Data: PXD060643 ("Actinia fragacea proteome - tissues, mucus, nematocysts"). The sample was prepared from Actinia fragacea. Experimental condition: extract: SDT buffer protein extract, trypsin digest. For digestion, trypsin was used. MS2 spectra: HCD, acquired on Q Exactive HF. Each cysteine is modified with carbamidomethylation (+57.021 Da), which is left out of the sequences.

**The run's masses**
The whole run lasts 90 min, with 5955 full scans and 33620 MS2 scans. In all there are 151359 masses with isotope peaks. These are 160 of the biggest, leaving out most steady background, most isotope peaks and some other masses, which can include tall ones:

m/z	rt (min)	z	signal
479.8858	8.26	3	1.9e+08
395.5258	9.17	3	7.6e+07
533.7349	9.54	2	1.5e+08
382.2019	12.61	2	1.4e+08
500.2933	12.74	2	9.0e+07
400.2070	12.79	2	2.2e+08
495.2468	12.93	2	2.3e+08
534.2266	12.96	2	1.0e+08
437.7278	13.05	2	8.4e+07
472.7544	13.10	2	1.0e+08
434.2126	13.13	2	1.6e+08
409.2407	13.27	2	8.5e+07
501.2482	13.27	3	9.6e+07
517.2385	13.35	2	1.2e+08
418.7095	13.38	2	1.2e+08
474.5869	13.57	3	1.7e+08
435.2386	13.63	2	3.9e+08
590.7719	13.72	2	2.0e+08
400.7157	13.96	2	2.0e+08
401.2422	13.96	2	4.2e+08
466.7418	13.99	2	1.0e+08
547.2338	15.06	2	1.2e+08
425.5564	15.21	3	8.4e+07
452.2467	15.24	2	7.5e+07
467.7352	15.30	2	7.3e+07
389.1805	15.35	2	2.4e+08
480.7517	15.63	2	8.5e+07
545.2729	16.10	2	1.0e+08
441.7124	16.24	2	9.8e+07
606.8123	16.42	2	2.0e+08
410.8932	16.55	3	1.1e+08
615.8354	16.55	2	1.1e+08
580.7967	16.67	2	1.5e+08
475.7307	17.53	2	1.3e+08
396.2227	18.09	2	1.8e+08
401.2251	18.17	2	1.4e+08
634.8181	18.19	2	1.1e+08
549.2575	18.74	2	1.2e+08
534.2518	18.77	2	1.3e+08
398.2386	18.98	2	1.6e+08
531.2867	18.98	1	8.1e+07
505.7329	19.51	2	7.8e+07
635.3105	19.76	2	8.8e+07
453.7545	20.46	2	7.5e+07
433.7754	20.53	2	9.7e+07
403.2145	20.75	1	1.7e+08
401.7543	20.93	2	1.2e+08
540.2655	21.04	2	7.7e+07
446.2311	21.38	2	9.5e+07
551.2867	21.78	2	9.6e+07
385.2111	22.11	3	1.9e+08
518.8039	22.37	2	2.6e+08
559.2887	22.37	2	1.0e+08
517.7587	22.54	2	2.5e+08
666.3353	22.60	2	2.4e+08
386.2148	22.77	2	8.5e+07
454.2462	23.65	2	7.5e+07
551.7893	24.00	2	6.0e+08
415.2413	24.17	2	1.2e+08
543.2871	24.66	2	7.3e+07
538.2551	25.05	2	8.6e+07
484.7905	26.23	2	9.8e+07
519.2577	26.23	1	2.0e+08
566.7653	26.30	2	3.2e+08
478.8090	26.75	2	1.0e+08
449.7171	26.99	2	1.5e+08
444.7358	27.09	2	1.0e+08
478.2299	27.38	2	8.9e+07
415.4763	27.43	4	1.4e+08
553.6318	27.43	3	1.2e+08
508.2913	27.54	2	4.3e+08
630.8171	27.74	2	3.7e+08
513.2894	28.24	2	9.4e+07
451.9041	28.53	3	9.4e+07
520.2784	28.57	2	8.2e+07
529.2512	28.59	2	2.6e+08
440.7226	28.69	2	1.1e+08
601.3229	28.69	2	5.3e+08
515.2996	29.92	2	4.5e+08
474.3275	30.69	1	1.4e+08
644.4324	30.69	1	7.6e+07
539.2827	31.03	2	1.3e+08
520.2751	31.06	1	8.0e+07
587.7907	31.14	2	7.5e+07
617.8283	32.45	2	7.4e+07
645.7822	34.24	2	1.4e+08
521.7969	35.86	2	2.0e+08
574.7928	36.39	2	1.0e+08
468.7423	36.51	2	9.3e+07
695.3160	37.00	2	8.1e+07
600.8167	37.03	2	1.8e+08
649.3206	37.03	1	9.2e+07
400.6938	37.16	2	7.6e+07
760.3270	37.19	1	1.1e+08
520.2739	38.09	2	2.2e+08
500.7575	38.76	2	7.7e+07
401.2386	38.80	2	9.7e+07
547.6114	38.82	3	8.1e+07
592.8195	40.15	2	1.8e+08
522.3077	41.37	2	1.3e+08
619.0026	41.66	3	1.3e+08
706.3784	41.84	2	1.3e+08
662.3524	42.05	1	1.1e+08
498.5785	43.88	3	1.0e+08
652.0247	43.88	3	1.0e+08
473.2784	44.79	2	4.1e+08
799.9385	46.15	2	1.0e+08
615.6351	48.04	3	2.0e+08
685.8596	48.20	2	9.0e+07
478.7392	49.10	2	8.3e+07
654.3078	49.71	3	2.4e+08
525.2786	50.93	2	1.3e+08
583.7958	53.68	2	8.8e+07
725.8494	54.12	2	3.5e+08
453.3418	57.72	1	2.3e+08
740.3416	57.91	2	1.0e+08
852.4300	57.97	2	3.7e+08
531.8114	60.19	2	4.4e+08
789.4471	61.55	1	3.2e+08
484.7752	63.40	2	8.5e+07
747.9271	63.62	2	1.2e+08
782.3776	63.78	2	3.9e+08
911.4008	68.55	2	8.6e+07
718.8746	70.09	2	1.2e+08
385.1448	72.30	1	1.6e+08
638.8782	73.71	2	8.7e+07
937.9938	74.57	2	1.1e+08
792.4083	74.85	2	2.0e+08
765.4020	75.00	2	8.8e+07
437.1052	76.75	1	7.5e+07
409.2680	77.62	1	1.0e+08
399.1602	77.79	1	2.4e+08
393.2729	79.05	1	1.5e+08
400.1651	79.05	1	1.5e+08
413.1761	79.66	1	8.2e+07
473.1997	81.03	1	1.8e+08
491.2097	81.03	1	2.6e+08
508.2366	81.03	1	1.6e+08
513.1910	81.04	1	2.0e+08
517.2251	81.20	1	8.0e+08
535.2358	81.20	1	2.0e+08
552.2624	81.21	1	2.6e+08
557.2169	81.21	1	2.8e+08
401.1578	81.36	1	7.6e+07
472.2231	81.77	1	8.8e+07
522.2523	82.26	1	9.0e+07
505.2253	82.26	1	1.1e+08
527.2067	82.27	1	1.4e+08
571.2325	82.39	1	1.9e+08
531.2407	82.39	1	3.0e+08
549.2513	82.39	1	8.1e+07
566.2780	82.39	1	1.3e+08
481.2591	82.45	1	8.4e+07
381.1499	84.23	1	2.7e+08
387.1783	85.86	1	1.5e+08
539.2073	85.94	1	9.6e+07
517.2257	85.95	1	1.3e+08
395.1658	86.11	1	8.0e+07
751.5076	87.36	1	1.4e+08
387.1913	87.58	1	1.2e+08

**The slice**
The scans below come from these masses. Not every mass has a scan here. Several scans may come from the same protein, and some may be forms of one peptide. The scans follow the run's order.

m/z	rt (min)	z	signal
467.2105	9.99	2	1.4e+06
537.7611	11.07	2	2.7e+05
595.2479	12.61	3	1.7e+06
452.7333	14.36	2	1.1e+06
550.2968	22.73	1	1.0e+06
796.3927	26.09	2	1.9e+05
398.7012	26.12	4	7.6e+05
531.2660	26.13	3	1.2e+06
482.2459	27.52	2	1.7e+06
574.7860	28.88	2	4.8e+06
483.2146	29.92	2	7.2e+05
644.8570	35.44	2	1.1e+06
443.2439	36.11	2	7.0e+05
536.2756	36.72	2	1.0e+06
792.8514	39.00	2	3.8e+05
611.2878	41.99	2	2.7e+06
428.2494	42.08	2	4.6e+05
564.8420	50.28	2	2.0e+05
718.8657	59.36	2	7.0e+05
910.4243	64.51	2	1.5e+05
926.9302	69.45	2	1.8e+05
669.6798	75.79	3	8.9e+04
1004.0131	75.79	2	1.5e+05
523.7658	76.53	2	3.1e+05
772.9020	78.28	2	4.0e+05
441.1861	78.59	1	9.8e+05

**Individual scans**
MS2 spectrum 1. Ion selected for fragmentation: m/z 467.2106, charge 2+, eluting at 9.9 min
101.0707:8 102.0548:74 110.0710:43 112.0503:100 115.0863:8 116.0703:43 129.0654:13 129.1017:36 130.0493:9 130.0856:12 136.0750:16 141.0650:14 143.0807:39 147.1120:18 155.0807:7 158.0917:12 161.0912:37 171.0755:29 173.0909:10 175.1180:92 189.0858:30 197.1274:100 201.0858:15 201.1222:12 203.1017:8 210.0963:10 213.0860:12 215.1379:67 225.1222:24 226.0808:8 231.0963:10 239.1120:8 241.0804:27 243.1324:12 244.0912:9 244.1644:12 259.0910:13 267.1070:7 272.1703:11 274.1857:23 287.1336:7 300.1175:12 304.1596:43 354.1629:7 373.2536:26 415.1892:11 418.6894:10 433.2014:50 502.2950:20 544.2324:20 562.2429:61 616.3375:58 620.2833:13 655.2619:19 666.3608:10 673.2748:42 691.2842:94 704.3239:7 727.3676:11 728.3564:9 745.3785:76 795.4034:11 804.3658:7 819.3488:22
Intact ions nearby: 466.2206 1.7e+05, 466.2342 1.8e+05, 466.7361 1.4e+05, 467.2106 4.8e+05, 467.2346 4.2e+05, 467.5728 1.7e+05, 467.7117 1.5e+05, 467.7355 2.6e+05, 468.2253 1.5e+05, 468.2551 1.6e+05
Matches:
* ELEEEER	99%
Protein: Uncharacterized protein LOC116306425 isoform X1 (LOC116306425, A0A6P8IYU9, Actinia tenebrosa)
Labelled peaks:
y5 691.28
y1 175.12
a1 102.05
a2 215.14
y4 562.24
y3 433.20
y2 304.16
y5-18 673.27
b2-18 225.12
y4-18 544.23
b2 243.13
y1-17 158.09
y3-18 415.19
y6 804.37
y2-17 287.13
b3-18 354.16

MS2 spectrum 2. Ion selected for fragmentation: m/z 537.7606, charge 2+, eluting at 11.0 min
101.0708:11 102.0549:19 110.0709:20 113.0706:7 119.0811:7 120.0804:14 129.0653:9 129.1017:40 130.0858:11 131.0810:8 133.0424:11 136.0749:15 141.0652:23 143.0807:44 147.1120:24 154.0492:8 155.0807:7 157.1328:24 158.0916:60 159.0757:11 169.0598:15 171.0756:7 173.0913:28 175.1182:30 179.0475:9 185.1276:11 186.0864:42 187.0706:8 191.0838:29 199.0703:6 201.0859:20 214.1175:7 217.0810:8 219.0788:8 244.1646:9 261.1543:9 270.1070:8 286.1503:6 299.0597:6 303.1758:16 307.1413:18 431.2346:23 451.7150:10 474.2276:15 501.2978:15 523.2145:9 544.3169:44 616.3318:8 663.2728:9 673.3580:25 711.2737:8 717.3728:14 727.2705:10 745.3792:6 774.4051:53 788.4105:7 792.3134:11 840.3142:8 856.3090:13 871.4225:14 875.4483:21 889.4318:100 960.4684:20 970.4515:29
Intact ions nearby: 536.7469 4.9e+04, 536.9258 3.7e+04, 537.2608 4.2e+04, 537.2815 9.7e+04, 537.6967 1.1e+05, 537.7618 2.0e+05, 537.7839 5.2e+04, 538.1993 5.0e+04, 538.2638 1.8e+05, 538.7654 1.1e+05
Matches:
* NADTEIQQR	99%
Protein: AP-2 complex subunit alpha (LOC116302853, A0A6P8IMR0, Actinia tenebrosa)
Labelled peaks:
y7 889.43
a2 158.09
y6 774.41
y4 544.32
b2 186.09
y1 175.12
y5 673.36
y3 431.23
y8 960.47
imm(E) 102.05
y2 303.18
b2-17 169.06
y7-18 871.42
imm(Q) 101.07
y2-17 286.15

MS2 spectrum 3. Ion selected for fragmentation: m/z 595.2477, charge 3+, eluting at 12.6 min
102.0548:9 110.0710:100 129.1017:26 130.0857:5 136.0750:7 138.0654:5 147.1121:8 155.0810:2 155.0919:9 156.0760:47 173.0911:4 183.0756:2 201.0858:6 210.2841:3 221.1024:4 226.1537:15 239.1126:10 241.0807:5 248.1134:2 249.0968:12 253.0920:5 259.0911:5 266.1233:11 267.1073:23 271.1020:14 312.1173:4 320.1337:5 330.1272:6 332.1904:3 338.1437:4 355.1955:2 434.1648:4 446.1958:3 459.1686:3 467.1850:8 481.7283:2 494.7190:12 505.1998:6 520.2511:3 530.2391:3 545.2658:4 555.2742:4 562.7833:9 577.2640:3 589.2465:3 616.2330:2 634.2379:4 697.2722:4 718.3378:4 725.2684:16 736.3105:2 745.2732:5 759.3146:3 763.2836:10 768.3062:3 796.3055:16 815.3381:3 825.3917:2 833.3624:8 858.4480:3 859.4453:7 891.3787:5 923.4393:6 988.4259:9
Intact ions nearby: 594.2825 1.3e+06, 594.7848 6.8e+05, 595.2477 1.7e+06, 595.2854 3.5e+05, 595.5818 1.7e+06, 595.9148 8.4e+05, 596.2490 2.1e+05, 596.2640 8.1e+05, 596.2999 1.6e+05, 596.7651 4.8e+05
Matches:
* HEAEEEAPKEEAYDH	99%
Protein: Ankyrin-3-like (LOC116290152, A0A6P8H994, Actinia tenebrosa)
Labelled peaks:
imm(H) 110.07
y1 156.08
b2 267.11
b7 796.31
b6 725.27
internal PK 226.15
y2 271.10
y8(2+) 494.72
b2-18 249.10
a2 239.11
y6 763.28
y8 988.43
imm(E) 102.05
b4 467.19
imm(Y) 136.08
internal EAE 330.13
internal EA 201.09
y4 505.20
internal EE 259.09
y1-18 138.07
y2-18 253.09
b3-18 320.13
internal EE-18 241.08
y6-18 745.27
y7 891.38
internal PKEEA 555.27
a6 697.27
y3 434.16
b3 338.14
internal EA-28 173.09
internal EAE-18 312.12
internal PKEEAY 718.34
y5 634.24
y13(2+) 759.31
internal EAEE 459.17
p-18(3+) 589.25
a7 768.31
y9(2+) 530.24
y7(2+) 446.20
y5-18 616.23
internal PKE 355.20
internal EA-18 183.08

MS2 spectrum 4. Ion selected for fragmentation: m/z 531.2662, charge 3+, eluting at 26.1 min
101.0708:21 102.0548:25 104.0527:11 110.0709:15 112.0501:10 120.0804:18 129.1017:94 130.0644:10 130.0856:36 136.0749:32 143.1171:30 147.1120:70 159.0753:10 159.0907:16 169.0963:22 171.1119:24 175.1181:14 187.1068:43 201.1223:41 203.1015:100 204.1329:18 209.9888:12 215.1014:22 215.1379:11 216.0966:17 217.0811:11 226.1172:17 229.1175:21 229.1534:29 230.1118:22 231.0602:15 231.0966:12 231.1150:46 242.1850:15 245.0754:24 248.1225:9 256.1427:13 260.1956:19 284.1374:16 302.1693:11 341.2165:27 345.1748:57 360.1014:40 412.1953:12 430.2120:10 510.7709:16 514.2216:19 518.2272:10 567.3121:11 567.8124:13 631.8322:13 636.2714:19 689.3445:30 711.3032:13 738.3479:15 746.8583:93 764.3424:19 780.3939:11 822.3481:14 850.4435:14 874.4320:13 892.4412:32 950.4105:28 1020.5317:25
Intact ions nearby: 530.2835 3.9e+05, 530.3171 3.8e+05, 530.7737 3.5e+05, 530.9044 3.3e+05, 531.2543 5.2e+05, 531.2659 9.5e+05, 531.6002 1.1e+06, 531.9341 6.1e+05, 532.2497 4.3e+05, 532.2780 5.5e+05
Matches:
* VDDEIKKDEEMIK	99%
Protein: Uncharacterized protein LOC116306425 isoform X1 (LOC116306425, A0A6P8IYU9, Actinia tenebrosa)
Labelled peaks:
y1-18 129.10
y12(2+) 746.86
y1 147.11
a2 187.11
internal DDE 360.10
y1-17 130.09
y7 892.44
y11(2+) 689.34
imm(E) 102.05
y8 1020.53
b2 215.10
y6 764.34
y2 260.20
y8(2+) 510.77
y2-18 242.19
y12-17(2+) 738.35
y10(2+) 631.83
y9(2+) M+1 567.81
y7-18 874.43
imm(M) 104.05
y9(2+) 567.31

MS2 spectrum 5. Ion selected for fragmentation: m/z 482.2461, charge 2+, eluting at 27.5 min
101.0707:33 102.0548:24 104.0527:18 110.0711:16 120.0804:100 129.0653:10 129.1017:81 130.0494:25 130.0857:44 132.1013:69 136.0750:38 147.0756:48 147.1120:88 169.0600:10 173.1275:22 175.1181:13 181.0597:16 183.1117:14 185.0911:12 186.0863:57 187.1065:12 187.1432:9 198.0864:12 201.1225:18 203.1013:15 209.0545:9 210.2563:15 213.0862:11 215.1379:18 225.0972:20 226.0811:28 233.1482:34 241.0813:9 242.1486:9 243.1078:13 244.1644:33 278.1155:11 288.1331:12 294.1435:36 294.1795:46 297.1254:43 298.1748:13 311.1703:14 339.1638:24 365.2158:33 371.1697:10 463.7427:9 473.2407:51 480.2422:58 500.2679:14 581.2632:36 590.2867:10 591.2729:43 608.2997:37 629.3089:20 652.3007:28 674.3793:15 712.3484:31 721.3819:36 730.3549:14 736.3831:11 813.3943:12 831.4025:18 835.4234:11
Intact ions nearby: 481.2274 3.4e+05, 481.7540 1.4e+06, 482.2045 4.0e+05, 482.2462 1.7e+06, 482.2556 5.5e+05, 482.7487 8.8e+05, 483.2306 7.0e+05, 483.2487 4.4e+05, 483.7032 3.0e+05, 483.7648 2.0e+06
Matches:
* QNLQDAFK	99%
Protein: Uncharacterized protein LOC116300823 (LOC116300823, A0A6P8IFX5, Actinia tenebrosa)
Labelled peaks:
imm(F) 120.08
y1 147.11
y1-18 129.10
y4 480.24
p-18(2+) 473.24
y2 294.18
y1-17 130.09
y5-17 591.27
y5 608.30
y6 721.38
b5-18 581.26
y3 365.22
a1 101.07
b2-17 226.08
b6-18 652.30
b3-17 339.16
b2-18 225.10
b2 243.11
y7 835.42
y5-18 590.29
internal LQ 242.15

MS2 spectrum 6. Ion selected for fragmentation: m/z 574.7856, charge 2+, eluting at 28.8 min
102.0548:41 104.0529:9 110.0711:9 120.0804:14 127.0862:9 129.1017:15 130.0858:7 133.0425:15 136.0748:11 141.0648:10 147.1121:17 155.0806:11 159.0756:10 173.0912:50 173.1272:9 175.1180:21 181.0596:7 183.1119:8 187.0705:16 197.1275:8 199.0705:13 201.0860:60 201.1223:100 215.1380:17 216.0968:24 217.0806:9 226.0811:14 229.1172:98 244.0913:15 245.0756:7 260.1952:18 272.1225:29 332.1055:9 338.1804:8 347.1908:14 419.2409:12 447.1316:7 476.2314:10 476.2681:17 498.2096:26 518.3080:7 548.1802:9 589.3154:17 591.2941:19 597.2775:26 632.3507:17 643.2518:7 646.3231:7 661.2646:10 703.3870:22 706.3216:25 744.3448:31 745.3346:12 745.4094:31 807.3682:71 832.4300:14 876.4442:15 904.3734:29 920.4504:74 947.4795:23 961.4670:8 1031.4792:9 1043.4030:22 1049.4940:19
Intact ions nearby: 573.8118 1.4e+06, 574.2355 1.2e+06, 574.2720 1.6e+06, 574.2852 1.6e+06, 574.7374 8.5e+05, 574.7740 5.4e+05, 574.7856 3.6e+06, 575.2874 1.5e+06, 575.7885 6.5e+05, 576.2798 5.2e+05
Matches:
* VEITDDSELK	99%
Protein: Ankyrin-3-like (LOC116290152, A0A6P8H994, Actinia tenebrosa)
Labelled peaks:
a2 201.12
b2 229.12
y8 920.45
y7 807.37
imm(E) 102.05
y6 706.32
y9 1049.49
y5 591.29
y2 260.20
y1 147.11
y4 476.27
y1-18 129.10
y9-18 1031.48
internal TDD 332.11
internal DDSE 447.13
y1-17 130.09

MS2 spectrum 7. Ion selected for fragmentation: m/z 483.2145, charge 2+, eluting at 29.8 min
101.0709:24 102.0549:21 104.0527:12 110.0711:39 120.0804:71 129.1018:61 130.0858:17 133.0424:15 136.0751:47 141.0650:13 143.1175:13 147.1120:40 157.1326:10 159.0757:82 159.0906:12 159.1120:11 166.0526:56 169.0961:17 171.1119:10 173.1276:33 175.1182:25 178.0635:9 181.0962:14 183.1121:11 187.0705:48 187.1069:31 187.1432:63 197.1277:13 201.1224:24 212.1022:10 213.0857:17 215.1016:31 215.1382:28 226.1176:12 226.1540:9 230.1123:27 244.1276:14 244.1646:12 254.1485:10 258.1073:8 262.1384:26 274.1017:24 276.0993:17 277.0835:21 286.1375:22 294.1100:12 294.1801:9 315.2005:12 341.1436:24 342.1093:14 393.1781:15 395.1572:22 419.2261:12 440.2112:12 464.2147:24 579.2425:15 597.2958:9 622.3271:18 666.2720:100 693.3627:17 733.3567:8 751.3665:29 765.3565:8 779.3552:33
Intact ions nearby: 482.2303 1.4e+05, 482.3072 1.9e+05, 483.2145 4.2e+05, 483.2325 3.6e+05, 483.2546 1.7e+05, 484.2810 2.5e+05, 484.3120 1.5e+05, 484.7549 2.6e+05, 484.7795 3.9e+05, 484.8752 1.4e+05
Matches:
* DAISDAMDK	99%
Protein: a variant or close relative of Uncharacterized protein LOC116300823 (LOC116300823, A0A6P8IFX5, Actinia tenebrosa)
Labelled peaks:
y6 666.27
a2 159.08
y1-18 129.10
b2 187.07
y1 147.11
y7 779.36
y2 262.14
internal SDA 274.10
y4 464.21
y1-17 130.09
y5 579.24
y3 393.18
y2-18 244.13
imm(M) 104.05

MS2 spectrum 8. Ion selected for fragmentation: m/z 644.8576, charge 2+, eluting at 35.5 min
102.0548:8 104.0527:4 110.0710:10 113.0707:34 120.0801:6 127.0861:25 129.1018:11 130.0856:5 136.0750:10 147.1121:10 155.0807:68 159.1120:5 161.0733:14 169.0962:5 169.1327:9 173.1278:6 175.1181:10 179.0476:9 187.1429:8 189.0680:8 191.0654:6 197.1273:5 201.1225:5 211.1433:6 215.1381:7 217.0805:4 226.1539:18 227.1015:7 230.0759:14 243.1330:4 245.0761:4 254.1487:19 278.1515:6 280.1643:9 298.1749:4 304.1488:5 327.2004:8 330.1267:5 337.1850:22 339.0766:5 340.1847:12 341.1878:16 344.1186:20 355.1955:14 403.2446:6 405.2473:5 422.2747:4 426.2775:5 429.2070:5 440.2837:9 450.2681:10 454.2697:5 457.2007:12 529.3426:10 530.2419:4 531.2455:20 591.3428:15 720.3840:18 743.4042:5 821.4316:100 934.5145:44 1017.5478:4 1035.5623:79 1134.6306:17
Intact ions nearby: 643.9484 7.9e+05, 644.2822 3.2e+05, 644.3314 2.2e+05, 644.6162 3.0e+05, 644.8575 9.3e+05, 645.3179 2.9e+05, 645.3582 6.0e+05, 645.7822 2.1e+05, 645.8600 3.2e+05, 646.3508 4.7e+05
Matches:
* GPVTITETTITR	99%
Protein: Ankyrin-3-like (LOC116290152, A0A6P8H994, Actinia tenebrosa)
Labelled peaks:
y7 821.43
y9 1035.56
b2 155.08
y8 934.51
a2 127.09
b4-18 337.19
b3 254.15
a3 226.15
y6 720.38
y10 1134.63
y5 591.34
b4 355.20
y1 175.12
b5-18 450.27
internal PV-28 169.13
internal PVT-18 280.16
imm(E) 102.05
a4 327.20
internal TI-28 187.14
internal TI 215.14
internal VT-28 173.13
internal PV 197.13
internal VT 201.12
internal PVT 298.17
y9-18 1017.55

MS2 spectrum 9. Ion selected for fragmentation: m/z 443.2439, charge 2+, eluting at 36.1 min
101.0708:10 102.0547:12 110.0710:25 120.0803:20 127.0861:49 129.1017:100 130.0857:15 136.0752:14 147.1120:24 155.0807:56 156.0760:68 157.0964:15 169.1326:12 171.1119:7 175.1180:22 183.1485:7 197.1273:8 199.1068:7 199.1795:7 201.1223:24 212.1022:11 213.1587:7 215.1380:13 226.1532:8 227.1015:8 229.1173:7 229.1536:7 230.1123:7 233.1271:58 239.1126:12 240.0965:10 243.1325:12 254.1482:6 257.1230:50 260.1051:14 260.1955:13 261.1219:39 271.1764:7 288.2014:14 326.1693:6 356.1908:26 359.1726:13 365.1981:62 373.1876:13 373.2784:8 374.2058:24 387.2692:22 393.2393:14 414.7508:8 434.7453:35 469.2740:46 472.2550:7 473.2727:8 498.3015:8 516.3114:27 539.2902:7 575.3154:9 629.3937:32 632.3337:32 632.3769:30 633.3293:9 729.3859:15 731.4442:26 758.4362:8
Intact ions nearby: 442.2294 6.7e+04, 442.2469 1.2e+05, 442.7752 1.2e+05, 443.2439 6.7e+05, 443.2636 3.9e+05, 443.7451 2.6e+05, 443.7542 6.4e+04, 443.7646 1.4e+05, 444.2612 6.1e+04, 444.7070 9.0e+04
Matches:
* GVPYLVTH	99%
Protein: 40S ribosomal protein S4 (LOC116290685, A0A6P8HDA6, Actinia tenebrosa)
Labelled peaks:
a2 129.10
y1 156.08
y6(2+) 365.20
y2 257.12
y4 469.27
y5 632.33
y3 356.19
imm(H) 110.07
internal PYL 374.21
b2 157.10
y6 729.39
imm(Y) 136.08
y2-18 239.11
internal VPYL 473.27
a3 226.15
b3 254.15

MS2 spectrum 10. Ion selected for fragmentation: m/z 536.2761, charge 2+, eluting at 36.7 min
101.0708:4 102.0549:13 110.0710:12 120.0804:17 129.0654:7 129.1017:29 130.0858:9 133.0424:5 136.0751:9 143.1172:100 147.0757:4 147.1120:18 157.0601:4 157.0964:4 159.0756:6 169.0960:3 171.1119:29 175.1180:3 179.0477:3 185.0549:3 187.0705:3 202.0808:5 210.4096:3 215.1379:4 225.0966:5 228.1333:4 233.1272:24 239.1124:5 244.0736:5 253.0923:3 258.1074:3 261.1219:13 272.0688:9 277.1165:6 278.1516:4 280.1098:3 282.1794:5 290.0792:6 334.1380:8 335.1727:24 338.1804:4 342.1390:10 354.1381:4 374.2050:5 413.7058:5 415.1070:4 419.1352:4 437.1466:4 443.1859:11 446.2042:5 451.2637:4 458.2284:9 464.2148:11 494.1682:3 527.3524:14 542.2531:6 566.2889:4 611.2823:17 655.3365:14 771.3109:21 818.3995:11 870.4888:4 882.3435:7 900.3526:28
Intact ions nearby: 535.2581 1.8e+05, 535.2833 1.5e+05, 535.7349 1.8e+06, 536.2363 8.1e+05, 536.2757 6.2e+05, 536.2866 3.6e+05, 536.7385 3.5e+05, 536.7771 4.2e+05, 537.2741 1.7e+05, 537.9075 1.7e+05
Relative to scan 9, this peptide measures about 186.06 Da heavier. Shared peaks include scan 9's b2. Shifted by that mass: that scan's y1 to 342.14 (y3 here), y2 to 443.19 (y4 here), y3 to 542.25 (y5 here), y4 to 655.34 (y6 here), y5 to 818.40 (y7 here).
Matches:
* GVPYLVTHDA	95%
Protein: 40S ribosomal protein S4 (LOC116290685, A0A6P8HDA6, Actinia tenebrosa)
Labelled peaks:
a2 129.10
y6 655.34
imm(H) 110.07
y4 443.19
y7 818.40
y3 342.14
y8(2+) 458.23
imm(Y) 136.08
y5 542.25
b2 157.10
y2-18 187.07

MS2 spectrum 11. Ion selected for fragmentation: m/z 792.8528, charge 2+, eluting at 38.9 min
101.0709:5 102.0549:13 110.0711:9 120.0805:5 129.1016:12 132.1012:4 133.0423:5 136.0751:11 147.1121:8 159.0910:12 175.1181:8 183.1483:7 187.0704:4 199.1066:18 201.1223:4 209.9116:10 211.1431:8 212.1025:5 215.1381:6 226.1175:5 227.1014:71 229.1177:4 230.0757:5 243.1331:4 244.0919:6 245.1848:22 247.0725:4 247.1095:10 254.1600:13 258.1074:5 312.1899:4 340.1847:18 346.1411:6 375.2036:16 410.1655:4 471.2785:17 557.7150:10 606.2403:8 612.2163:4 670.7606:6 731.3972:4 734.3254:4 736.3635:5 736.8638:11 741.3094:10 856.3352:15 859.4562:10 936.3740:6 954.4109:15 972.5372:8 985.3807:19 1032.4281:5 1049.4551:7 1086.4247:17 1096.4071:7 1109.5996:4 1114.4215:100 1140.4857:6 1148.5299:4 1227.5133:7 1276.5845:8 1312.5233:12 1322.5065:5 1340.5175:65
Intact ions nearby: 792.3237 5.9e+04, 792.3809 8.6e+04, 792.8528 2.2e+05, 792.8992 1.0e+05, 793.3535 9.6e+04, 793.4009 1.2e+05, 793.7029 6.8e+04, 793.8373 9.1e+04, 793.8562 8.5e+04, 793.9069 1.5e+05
Matches:
* RPGEEGDDEEPEII	99%
Protein: Ankyrin-3-like (LOC116290152, A0A6P8H994, Actinia tenebrosa)
Labelled peaks:
b10 1114.42
internal EP 227.10
b12 1340.52
y2 245.18
b9 985.38
internal PEI 340.18
internal EP-28 199.11
y4 471.28
a10 1086.42
b8 856.34
b2 254.16
imm(E) 102.05
a12 1312.52
b7 741.31
b10(2+) 557.72
b11(2+) 606.24
b10-18 1096.41
b12(2+) 670.76
internal EI-28 215.14
b12-18 1322.51
y1 132.10
internal GE 187.07
internal EI 243.13

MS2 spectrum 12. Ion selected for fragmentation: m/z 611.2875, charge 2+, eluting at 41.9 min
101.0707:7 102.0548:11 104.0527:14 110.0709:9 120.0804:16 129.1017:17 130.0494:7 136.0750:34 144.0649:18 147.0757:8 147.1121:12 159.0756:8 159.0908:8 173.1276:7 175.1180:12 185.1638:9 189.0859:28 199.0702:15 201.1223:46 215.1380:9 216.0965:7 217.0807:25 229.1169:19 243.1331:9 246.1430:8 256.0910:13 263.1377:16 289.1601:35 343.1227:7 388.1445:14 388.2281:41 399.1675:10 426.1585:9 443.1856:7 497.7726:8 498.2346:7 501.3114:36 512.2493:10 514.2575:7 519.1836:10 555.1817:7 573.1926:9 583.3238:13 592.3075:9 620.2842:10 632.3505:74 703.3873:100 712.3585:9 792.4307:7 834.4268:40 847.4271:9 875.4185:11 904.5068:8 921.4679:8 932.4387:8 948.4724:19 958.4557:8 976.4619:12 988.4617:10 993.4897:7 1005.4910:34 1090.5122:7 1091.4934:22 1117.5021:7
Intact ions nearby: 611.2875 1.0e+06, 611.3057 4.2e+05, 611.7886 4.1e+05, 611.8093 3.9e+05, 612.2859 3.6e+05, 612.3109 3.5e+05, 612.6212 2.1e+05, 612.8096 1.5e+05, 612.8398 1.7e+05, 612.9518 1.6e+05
Matches:
* DTGNMAMIVGGR	99%
Protein: 40S ribosomal protein S4 (LOC116290685, A0A6P8HDA6, Actinia tenebrosa)
Labelled peaks:
y7 703.39
y6 632.35
y4 388.23
y8 834.43
y5 501.31
y3 289.16
y10 1005.49
a2 189.09
b2 217.08
y9 948.47
b2-18 199.07
imm(M) 104.05
b4 388.14
b3-18 256.09
y1 175.12
y10-17 988.46
b5 519.18
b6-17 573.19
internal TG 159.08

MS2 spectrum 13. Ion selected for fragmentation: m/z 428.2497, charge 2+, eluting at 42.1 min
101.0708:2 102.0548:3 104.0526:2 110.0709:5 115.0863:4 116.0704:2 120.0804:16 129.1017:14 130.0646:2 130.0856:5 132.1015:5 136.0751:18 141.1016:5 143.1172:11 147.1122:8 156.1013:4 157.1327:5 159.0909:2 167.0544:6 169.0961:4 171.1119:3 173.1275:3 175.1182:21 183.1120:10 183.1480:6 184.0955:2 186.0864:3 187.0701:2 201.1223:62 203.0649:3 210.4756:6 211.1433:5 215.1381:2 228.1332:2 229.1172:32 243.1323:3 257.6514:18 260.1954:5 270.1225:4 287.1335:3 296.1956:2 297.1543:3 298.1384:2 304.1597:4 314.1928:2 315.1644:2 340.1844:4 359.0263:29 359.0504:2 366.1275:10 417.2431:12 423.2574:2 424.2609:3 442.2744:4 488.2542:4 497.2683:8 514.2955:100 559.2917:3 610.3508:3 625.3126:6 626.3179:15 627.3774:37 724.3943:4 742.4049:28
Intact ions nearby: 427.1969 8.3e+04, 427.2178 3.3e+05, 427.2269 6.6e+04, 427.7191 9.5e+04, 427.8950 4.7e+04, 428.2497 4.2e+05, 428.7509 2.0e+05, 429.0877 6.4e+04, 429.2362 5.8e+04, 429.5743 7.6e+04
Matches:
* LDLPLER	99%
Protein: Extended synaptotagmin-2-A-like isoform X1 (LOC116301742, A0A6P8IIN0, Actinia tenebrosa)
Labelled peaks:
y4 514.30
a2 201.12
y5 627.38
b2 229.12
y6 742.40
y1 175.12
y4(2+) 257.65
y3 417.24
y4-17 497.27
internal LP-28 183.15
internal LP 211.14
y2 304.16
y6-18 724.39
internal PLE 340.18
y2-17 287.13
y5-17 610.35
internal LE 243.13
imm(E) 102.05
y5(2+) 314.19
internal LE-28 215.14

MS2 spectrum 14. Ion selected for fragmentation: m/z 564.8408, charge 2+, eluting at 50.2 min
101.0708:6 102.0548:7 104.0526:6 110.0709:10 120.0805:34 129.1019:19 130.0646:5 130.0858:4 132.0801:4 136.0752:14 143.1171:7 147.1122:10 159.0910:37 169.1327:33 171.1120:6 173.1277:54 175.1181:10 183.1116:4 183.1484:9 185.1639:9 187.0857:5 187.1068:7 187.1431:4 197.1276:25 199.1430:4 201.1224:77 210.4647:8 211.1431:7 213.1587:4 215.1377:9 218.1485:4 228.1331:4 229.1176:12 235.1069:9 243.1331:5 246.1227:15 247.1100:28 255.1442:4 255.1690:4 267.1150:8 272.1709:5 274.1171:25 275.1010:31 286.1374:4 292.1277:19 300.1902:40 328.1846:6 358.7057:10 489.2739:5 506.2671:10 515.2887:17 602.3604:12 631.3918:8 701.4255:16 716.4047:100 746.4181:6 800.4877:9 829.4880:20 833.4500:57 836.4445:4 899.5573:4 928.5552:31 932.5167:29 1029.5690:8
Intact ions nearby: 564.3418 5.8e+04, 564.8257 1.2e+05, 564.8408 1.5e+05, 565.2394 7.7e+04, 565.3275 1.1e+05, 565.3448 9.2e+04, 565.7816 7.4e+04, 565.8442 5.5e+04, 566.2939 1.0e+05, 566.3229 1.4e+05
Matches: unidentified

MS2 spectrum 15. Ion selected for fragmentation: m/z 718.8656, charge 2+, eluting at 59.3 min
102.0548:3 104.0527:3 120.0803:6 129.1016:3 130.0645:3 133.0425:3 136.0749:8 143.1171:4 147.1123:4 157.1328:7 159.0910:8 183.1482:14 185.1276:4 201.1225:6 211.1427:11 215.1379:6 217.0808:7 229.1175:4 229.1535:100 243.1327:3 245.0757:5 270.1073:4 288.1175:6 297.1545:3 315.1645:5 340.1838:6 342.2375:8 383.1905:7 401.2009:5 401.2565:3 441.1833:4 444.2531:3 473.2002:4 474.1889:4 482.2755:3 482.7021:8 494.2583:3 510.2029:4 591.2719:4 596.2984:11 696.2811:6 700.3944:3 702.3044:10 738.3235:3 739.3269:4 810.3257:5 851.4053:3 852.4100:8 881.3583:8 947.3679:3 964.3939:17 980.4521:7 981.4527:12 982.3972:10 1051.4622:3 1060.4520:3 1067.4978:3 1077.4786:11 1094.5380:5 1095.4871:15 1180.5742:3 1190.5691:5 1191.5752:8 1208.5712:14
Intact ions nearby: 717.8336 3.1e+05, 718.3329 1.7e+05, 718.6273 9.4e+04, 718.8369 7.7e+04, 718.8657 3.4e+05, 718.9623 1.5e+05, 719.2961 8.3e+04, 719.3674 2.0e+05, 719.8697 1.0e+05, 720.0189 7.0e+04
Matches:
* SHGNNWNATILPL	99%
Protein: Uncharacterized protein LOC116300823 (LOC116300823, A0A6P8IFX5, Actinia tenebrosa)
Labelled peaks:
y2 229.15
b9-18 964.39
b10 1095.49
b11 1208.57
y2-18 211.14
b10-18 1077.48
b9 982.40
y3 342.24
imm(W) 159.09
b8 881.36
b9-18(2+) 482.70
b6 696.28
internal TI 215.14
b7 810.33
b11-18 1190.57
b8(2+) 441.18
b5 510.20
a11 1180.57
a10 1067.50

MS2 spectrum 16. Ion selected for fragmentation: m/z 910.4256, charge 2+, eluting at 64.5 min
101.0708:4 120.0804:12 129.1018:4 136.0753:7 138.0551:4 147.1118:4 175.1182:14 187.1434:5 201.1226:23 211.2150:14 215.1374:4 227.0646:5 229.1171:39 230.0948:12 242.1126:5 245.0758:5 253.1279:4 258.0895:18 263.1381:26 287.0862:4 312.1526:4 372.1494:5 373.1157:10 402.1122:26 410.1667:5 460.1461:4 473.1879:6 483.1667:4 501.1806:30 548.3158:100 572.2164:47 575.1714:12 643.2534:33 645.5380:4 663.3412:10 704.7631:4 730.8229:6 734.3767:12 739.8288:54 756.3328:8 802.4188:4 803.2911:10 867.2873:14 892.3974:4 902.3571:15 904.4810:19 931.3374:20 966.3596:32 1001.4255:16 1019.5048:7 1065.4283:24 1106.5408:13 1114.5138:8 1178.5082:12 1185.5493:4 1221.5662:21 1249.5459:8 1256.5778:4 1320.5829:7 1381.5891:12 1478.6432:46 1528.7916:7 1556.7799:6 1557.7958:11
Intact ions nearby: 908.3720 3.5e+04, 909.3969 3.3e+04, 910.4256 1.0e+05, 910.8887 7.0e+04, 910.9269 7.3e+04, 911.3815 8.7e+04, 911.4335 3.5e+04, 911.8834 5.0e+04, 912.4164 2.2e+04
Matches:
* DLLPCDSDGLADPYIR	99%
Protein: Extended synaptotagmin-2-A-like isoform X1 (LOC116301742, A0A6P8IIN0, Actinia tenebrosa)
Labelled peaks:
y4 548.32
y13(2+) 739.83
y13 1478.64
b2 229.12
a2 201.12
y11 1221.57
y8 904.48
internal PC 258.09
y1 175.12
y10 1106.54
internal PCDSD 575.17
y12 1381.59
y6 734.38
internal PC-28 230.09
internal PCD 373.12
y5 663.34
y9 1019.50
imm(Y) 136.08
y13-18(2+) 730.82
internal PCDS 460.15

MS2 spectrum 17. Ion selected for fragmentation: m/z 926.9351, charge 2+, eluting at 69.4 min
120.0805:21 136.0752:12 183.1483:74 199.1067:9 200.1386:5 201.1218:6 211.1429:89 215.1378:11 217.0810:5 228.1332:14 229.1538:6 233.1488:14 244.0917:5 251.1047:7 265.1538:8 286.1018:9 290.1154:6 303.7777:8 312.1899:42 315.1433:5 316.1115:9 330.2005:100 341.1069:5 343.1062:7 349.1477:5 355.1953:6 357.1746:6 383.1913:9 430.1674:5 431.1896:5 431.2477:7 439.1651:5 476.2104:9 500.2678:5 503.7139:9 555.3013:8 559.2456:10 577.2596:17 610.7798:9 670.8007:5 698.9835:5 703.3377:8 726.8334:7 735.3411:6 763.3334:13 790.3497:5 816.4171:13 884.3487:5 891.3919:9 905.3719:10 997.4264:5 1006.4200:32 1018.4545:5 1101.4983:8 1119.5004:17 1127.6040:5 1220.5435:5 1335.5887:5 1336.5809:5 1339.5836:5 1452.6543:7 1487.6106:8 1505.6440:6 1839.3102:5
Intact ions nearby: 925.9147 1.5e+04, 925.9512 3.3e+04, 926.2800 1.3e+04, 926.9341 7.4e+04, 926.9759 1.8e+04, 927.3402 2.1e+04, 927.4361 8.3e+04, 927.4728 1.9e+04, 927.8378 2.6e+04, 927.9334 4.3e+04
Matches:
* TPSYQWQDITDSTPLT	99%
Protein: Ankyrin-3-like (LOC116290152, A0A6P8H994, Actinia tenebrosa)
Labelled peaks:
y3 330.20
internal PL 211.14
internal PL-28 183.15
y3-18 312.19
b8 1006.42
b9 1119.50
b5 577.26
y2 233.15
b6 763.33
imm(Y) 136.08
y2-18 215.14
b5-18 559.25
internal PSYQ 476.21
b7 891.39
b2 199.11
b9-18 1101.50
y4 431.25
b13-18 1505.64
internal QDI 357.17
a6 735.34
internal TD 217.08
b10 1220.54
b11 M+1 1336.58
internal PSYQWQ 790.35
b4-18 431.19
internal QD 244.09
y5-18 500.27
b11 1335.59
internal QW 315.14
internal WQD 430.17

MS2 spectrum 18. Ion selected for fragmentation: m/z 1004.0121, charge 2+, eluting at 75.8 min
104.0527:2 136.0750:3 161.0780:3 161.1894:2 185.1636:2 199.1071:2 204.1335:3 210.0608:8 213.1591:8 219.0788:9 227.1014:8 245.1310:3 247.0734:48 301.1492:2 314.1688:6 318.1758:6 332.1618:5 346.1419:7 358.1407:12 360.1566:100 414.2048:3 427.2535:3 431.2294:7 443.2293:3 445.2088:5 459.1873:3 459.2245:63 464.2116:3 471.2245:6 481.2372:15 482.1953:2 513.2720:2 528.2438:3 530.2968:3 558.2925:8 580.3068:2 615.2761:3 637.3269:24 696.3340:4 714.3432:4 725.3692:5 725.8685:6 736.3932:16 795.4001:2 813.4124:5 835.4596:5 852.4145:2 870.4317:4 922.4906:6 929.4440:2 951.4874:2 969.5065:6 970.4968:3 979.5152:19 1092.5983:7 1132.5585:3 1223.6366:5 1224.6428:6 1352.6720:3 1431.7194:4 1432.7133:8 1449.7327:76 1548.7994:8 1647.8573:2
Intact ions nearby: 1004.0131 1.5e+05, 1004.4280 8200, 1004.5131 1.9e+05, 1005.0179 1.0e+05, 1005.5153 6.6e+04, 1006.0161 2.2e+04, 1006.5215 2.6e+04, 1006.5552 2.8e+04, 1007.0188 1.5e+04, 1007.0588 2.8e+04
Matches:
* DMIVVPEMIGSVVGVYNGK	99%
Protein: 40S ribosomal protein S15 (LOC116302213, A0A6P8IK54, Actinia tenebrosa)
Labelled peaks:
b3 360.16
y14 1449.73
b4 459.22
b2 247.07
y6 637.33
y10 979.52
y7 736.39
y4 481.24
internal PEM 358.14
a2 219.08
b5 558.29
y14-17 1432.71
y15 1548.80
internal PE 227.10
internal IV 213.16
a4 431.23
y11 1092.60
y14(2+) M+1 725.87
internal PEMI 471.22
y3 318.18
y12 M+1 1224.64
y9 922.49
y14(2+) 725.37
y12 1223.64
a3 332.16
y8 835.46
y14-18 1431.72
y13 1352.67
internal PEMIG 528.24
imm(Y) 136.08
internal MI 245.13
y2 204.13
a5 530.30
internal PEMIGS 615.28
y4-17 464.21
y5 580.31
y3-17 301.15
internal PE-28 199.11
y16 1647.86
imm(M) 104.05
internal IV-28 185.16

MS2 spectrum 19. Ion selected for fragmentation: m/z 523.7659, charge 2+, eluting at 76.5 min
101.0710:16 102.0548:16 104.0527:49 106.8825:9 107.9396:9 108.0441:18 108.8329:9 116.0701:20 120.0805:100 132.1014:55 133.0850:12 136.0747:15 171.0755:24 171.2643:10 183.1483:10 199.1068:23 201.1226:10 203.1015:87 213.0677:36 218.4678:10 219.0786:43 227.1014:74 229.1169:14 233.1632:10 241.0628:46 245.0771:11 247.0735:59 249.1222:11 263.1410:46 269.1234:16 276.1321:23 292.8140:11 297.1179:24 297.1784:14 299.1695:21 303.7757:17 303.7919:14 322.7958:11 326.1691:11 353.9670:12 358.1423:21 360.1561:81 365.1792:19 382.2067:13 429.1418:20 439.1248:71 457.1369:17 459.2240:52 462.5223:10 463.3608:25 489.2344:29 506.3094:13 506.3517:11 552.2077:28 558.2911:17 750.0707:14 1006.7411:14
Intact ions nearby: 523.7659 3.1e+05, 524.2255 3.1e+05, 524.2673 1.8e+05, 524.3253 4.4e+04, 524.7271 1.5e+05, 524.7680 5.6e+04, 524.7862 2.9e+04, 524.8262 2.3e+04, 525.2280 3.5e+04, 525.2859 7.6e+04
Compared with scan 18, this peptide measures about 960.49 Da lighter. Recurring here: that scan's b2, b3, b4 and b5. Moved by the same mass: that scan's y11 to 132.10 (y1 here), y12 to 263.14 (y2 here), y14 to 489.23 (y4 here).
Matches:
* DMIVVPEMI	99%
Protein: 40S ribosomal protein S15 (LOC116302213, A0A6P8IK54, Actinia tenebrosa)
Labelled peaks:
b3 360.16
b2 247.07
y1 132.10
b4 459.22
imm(M) 104.05
y2 263.14
a2 219.08
y4 489.23
internal PEM 358.14
b5 558.29
imm(E) 102.05
internal VPE 326.17

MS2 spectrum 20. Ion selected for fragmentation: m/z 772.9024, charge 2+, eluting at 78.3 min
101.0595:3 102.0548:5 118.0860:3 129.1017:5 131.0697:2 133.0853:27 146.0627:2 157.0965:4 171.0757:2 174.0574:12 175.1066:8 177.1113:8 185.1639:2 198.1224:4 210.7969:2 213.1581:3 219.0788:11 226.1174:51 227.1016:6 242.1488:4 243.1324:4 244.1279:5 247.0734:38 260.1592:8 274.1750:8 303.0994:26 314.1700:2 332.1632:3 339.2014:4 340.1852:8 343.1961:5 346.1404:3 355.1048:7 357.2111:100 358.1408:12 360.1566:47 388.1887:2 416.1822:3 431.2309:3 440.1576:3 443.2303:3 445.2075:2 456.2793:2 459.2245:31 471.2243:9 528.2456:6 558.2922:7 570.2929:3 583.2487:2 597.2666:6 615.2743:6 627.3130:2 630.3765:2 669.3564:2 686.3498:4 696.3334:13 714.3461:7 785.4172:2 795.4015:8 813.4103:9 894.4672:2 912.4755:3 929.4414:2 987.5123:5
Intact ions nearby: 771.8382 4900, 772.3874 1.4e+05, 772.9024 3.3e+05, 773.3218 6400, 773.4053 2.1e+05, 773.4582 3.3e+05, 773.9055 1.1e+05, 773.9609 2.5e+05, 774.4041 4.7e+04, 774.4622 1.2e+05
Against scan 18, the neutral mass is about 462.22 Da lighter. Recurring here: that scan's b2, b3, b4 and b5. Shifted by that mass: that scan's y5 to 118.09 (y1 here), y6 to 175.11 (y2 here), y7 to 274.18 (y3 here), y11 to 630.38 (y7 here), y14 to 987.51 (y10 here).
Matches:
* DMIVVPEMIGSVVGV	99%
Protein: 40S ribosomal protein S15 (LOC116302213, A0A6P8IK54, Actinia tenebrosa)
Labelled peaks:
internal IGSV 357.21
internal GSV-18 226.12
b3 360.16
b2 247.07
b4 459.22
internal PEM 358.14
a2 219.08
internal PEMI 471.22
y2 175.11
y3 274.18
b5 558.29
internal PEMIG 528.25
internal PEMIGS 615.27
internal GSV 244.13
internal GSVV 343.20
imm(E) 102.05
y10 987.51
y2-18 157.10
a3 332.16
y1 118.09
a4 431.23
y7 630.38

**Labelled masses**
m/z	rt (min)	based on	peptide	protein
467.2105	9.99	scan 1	ELEEEER	Uncharacterized protein LOC116306425 isoform X1 (A0A6P8IYU9)
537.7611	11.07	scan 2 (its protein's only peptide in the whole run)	NADTEIQQR	AP-2 complex subunit alpha (A0A6P8IMR0) (rests on one peptide)
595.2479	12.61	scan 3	HEAEEEAPKEEAYDH	Ankyrin-3-like (A0A6P8H994)
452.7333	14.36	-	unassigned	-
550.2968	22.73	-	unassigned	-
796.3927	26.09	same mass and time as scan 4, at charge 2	VDDEIKKDEEMIK	Uncharacterized protein LOC116306425 isoform X1 (A0A6P8IYU9)
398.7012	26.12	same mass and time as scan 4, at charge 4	VDDEIKKDEEMIK	Uncharacterized protein LOC116306425 isoform X1 (A0A6P8IYU9)
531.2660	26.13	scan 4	VDDEIKKDEEMIK	Uncharacterized protein LOC116306425 isoform X1 (A0A6P8IYU9)
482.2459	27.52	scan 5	QNLQDAFK	Uncharacterized protein LOC116300823 (A0A6P8IFX5)
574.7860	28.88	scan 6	VEITDDSELK	Ankyrin-3-like (A0A6P8H994)
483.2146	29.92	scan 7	DAISDAMDK	a variant or close relative of Uncharacterized protein LOC116300823 (A0A6P8IFX5)
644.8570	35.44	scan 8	GPVTITETTITR	Ankyrin-3-like (A0A6P8H994)
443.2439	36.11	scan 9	GVPYLVTH	40S ribosomal protein S4 (A0A6P8HDA6)
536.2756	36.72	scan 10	GVPYLVTHDA	40S ribosomal protein S4 (A0A6P8HDA6)
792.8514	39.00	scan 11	RPGEEGDDEEPEII	Ankyrin-3-like (A0A6P8H994)
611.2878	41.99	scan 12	DTGNMAMIVGGR	40S ribosomal protein S4 (A0A6P8HDA6)
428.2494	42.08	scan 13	LDLPLER	Extended synaptotagmin-2-A-like isoform X1 (A0A6P8IIN0)
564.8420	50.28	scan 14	unassigned	-
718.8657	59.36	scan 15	SHGNNWNATILPL	Uncharacterized protein LOC116300823 (A0A6P8IFX5)
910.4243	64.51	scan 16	DLLPCDSDGLADPYIR	Extended synaptotagmin-2-A-like isoform X1 (A0A6P8IIN0)
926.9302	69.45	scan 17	TPSYQWQDITDSTPLT	Ankyrin-3-like (A0A6P8H994)
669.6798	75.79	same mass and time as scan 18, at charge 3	DMIVVPEMIGSVVGVYNGK	40S ribosomal protein S15 (A0A6P8IK54)
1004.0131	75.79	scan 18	DMIVVPEMIGSVVGVYNGK	40S ribosomal protein S15 (A0A6P8IK54)
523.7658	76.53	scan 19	DMIVVPEMI	40S ribosomal protein S15 (A0A6P8IK54)
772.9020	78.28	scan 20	DMIVVPEMIGSVVGV	40S ribosomal protein S15 (A0A6P8IK54)
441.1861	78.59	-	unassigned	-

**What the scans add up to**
- Scans 1 and 4: 2 peptides of Uncharacterized protein LOC116306425 isoform X1 (LOC116306425, A0A6P8IYU9, Actinia tenebrosa). These scans cover residues 676-682 and 733-745 of its 1278 residues.
- Scans 3, 6, 8, 11 and 17: 5 peptides of Ankyrin-3-like (LOC116290152, A0A6P8H994, Actinia tenebrosa). These scans cover residues 801-814, 834-848, 856-865, 1217-1232 and 1504-1515 of its 1627 residues.
- Scans 5, 7 and 15: 3 peptides of Uncharacterized protein LOC116300823 (LOC116300823, A0A6P8IFX5, Actinia tenebrosa) or of its close relatives.
- Scans 9, 10 and 12: 3 peptides of 40S ribosomal protein S4 (LOC116290685, A0A6P8HDA6, Actinia tenebrosa). These scans cover residues 163-172 and 204-215 of its 290 residues.
- Scans 13 and 16: 2 peptides of Extended synaptotagmin-2-A-like isoform X1 (LOC116301742, A0A6P8IIN0, Actinia tenebrosa). These scans cover residues 544-550 and 666-681 of its 772 residues.
- Scans 18, 19 and 20: 3 peptides of 40S ribosomal protein S15 (LOC116302213, A0A6P8IK54, Actinia tenebrosa). These scans cover residues 84-102 of its 147 residues.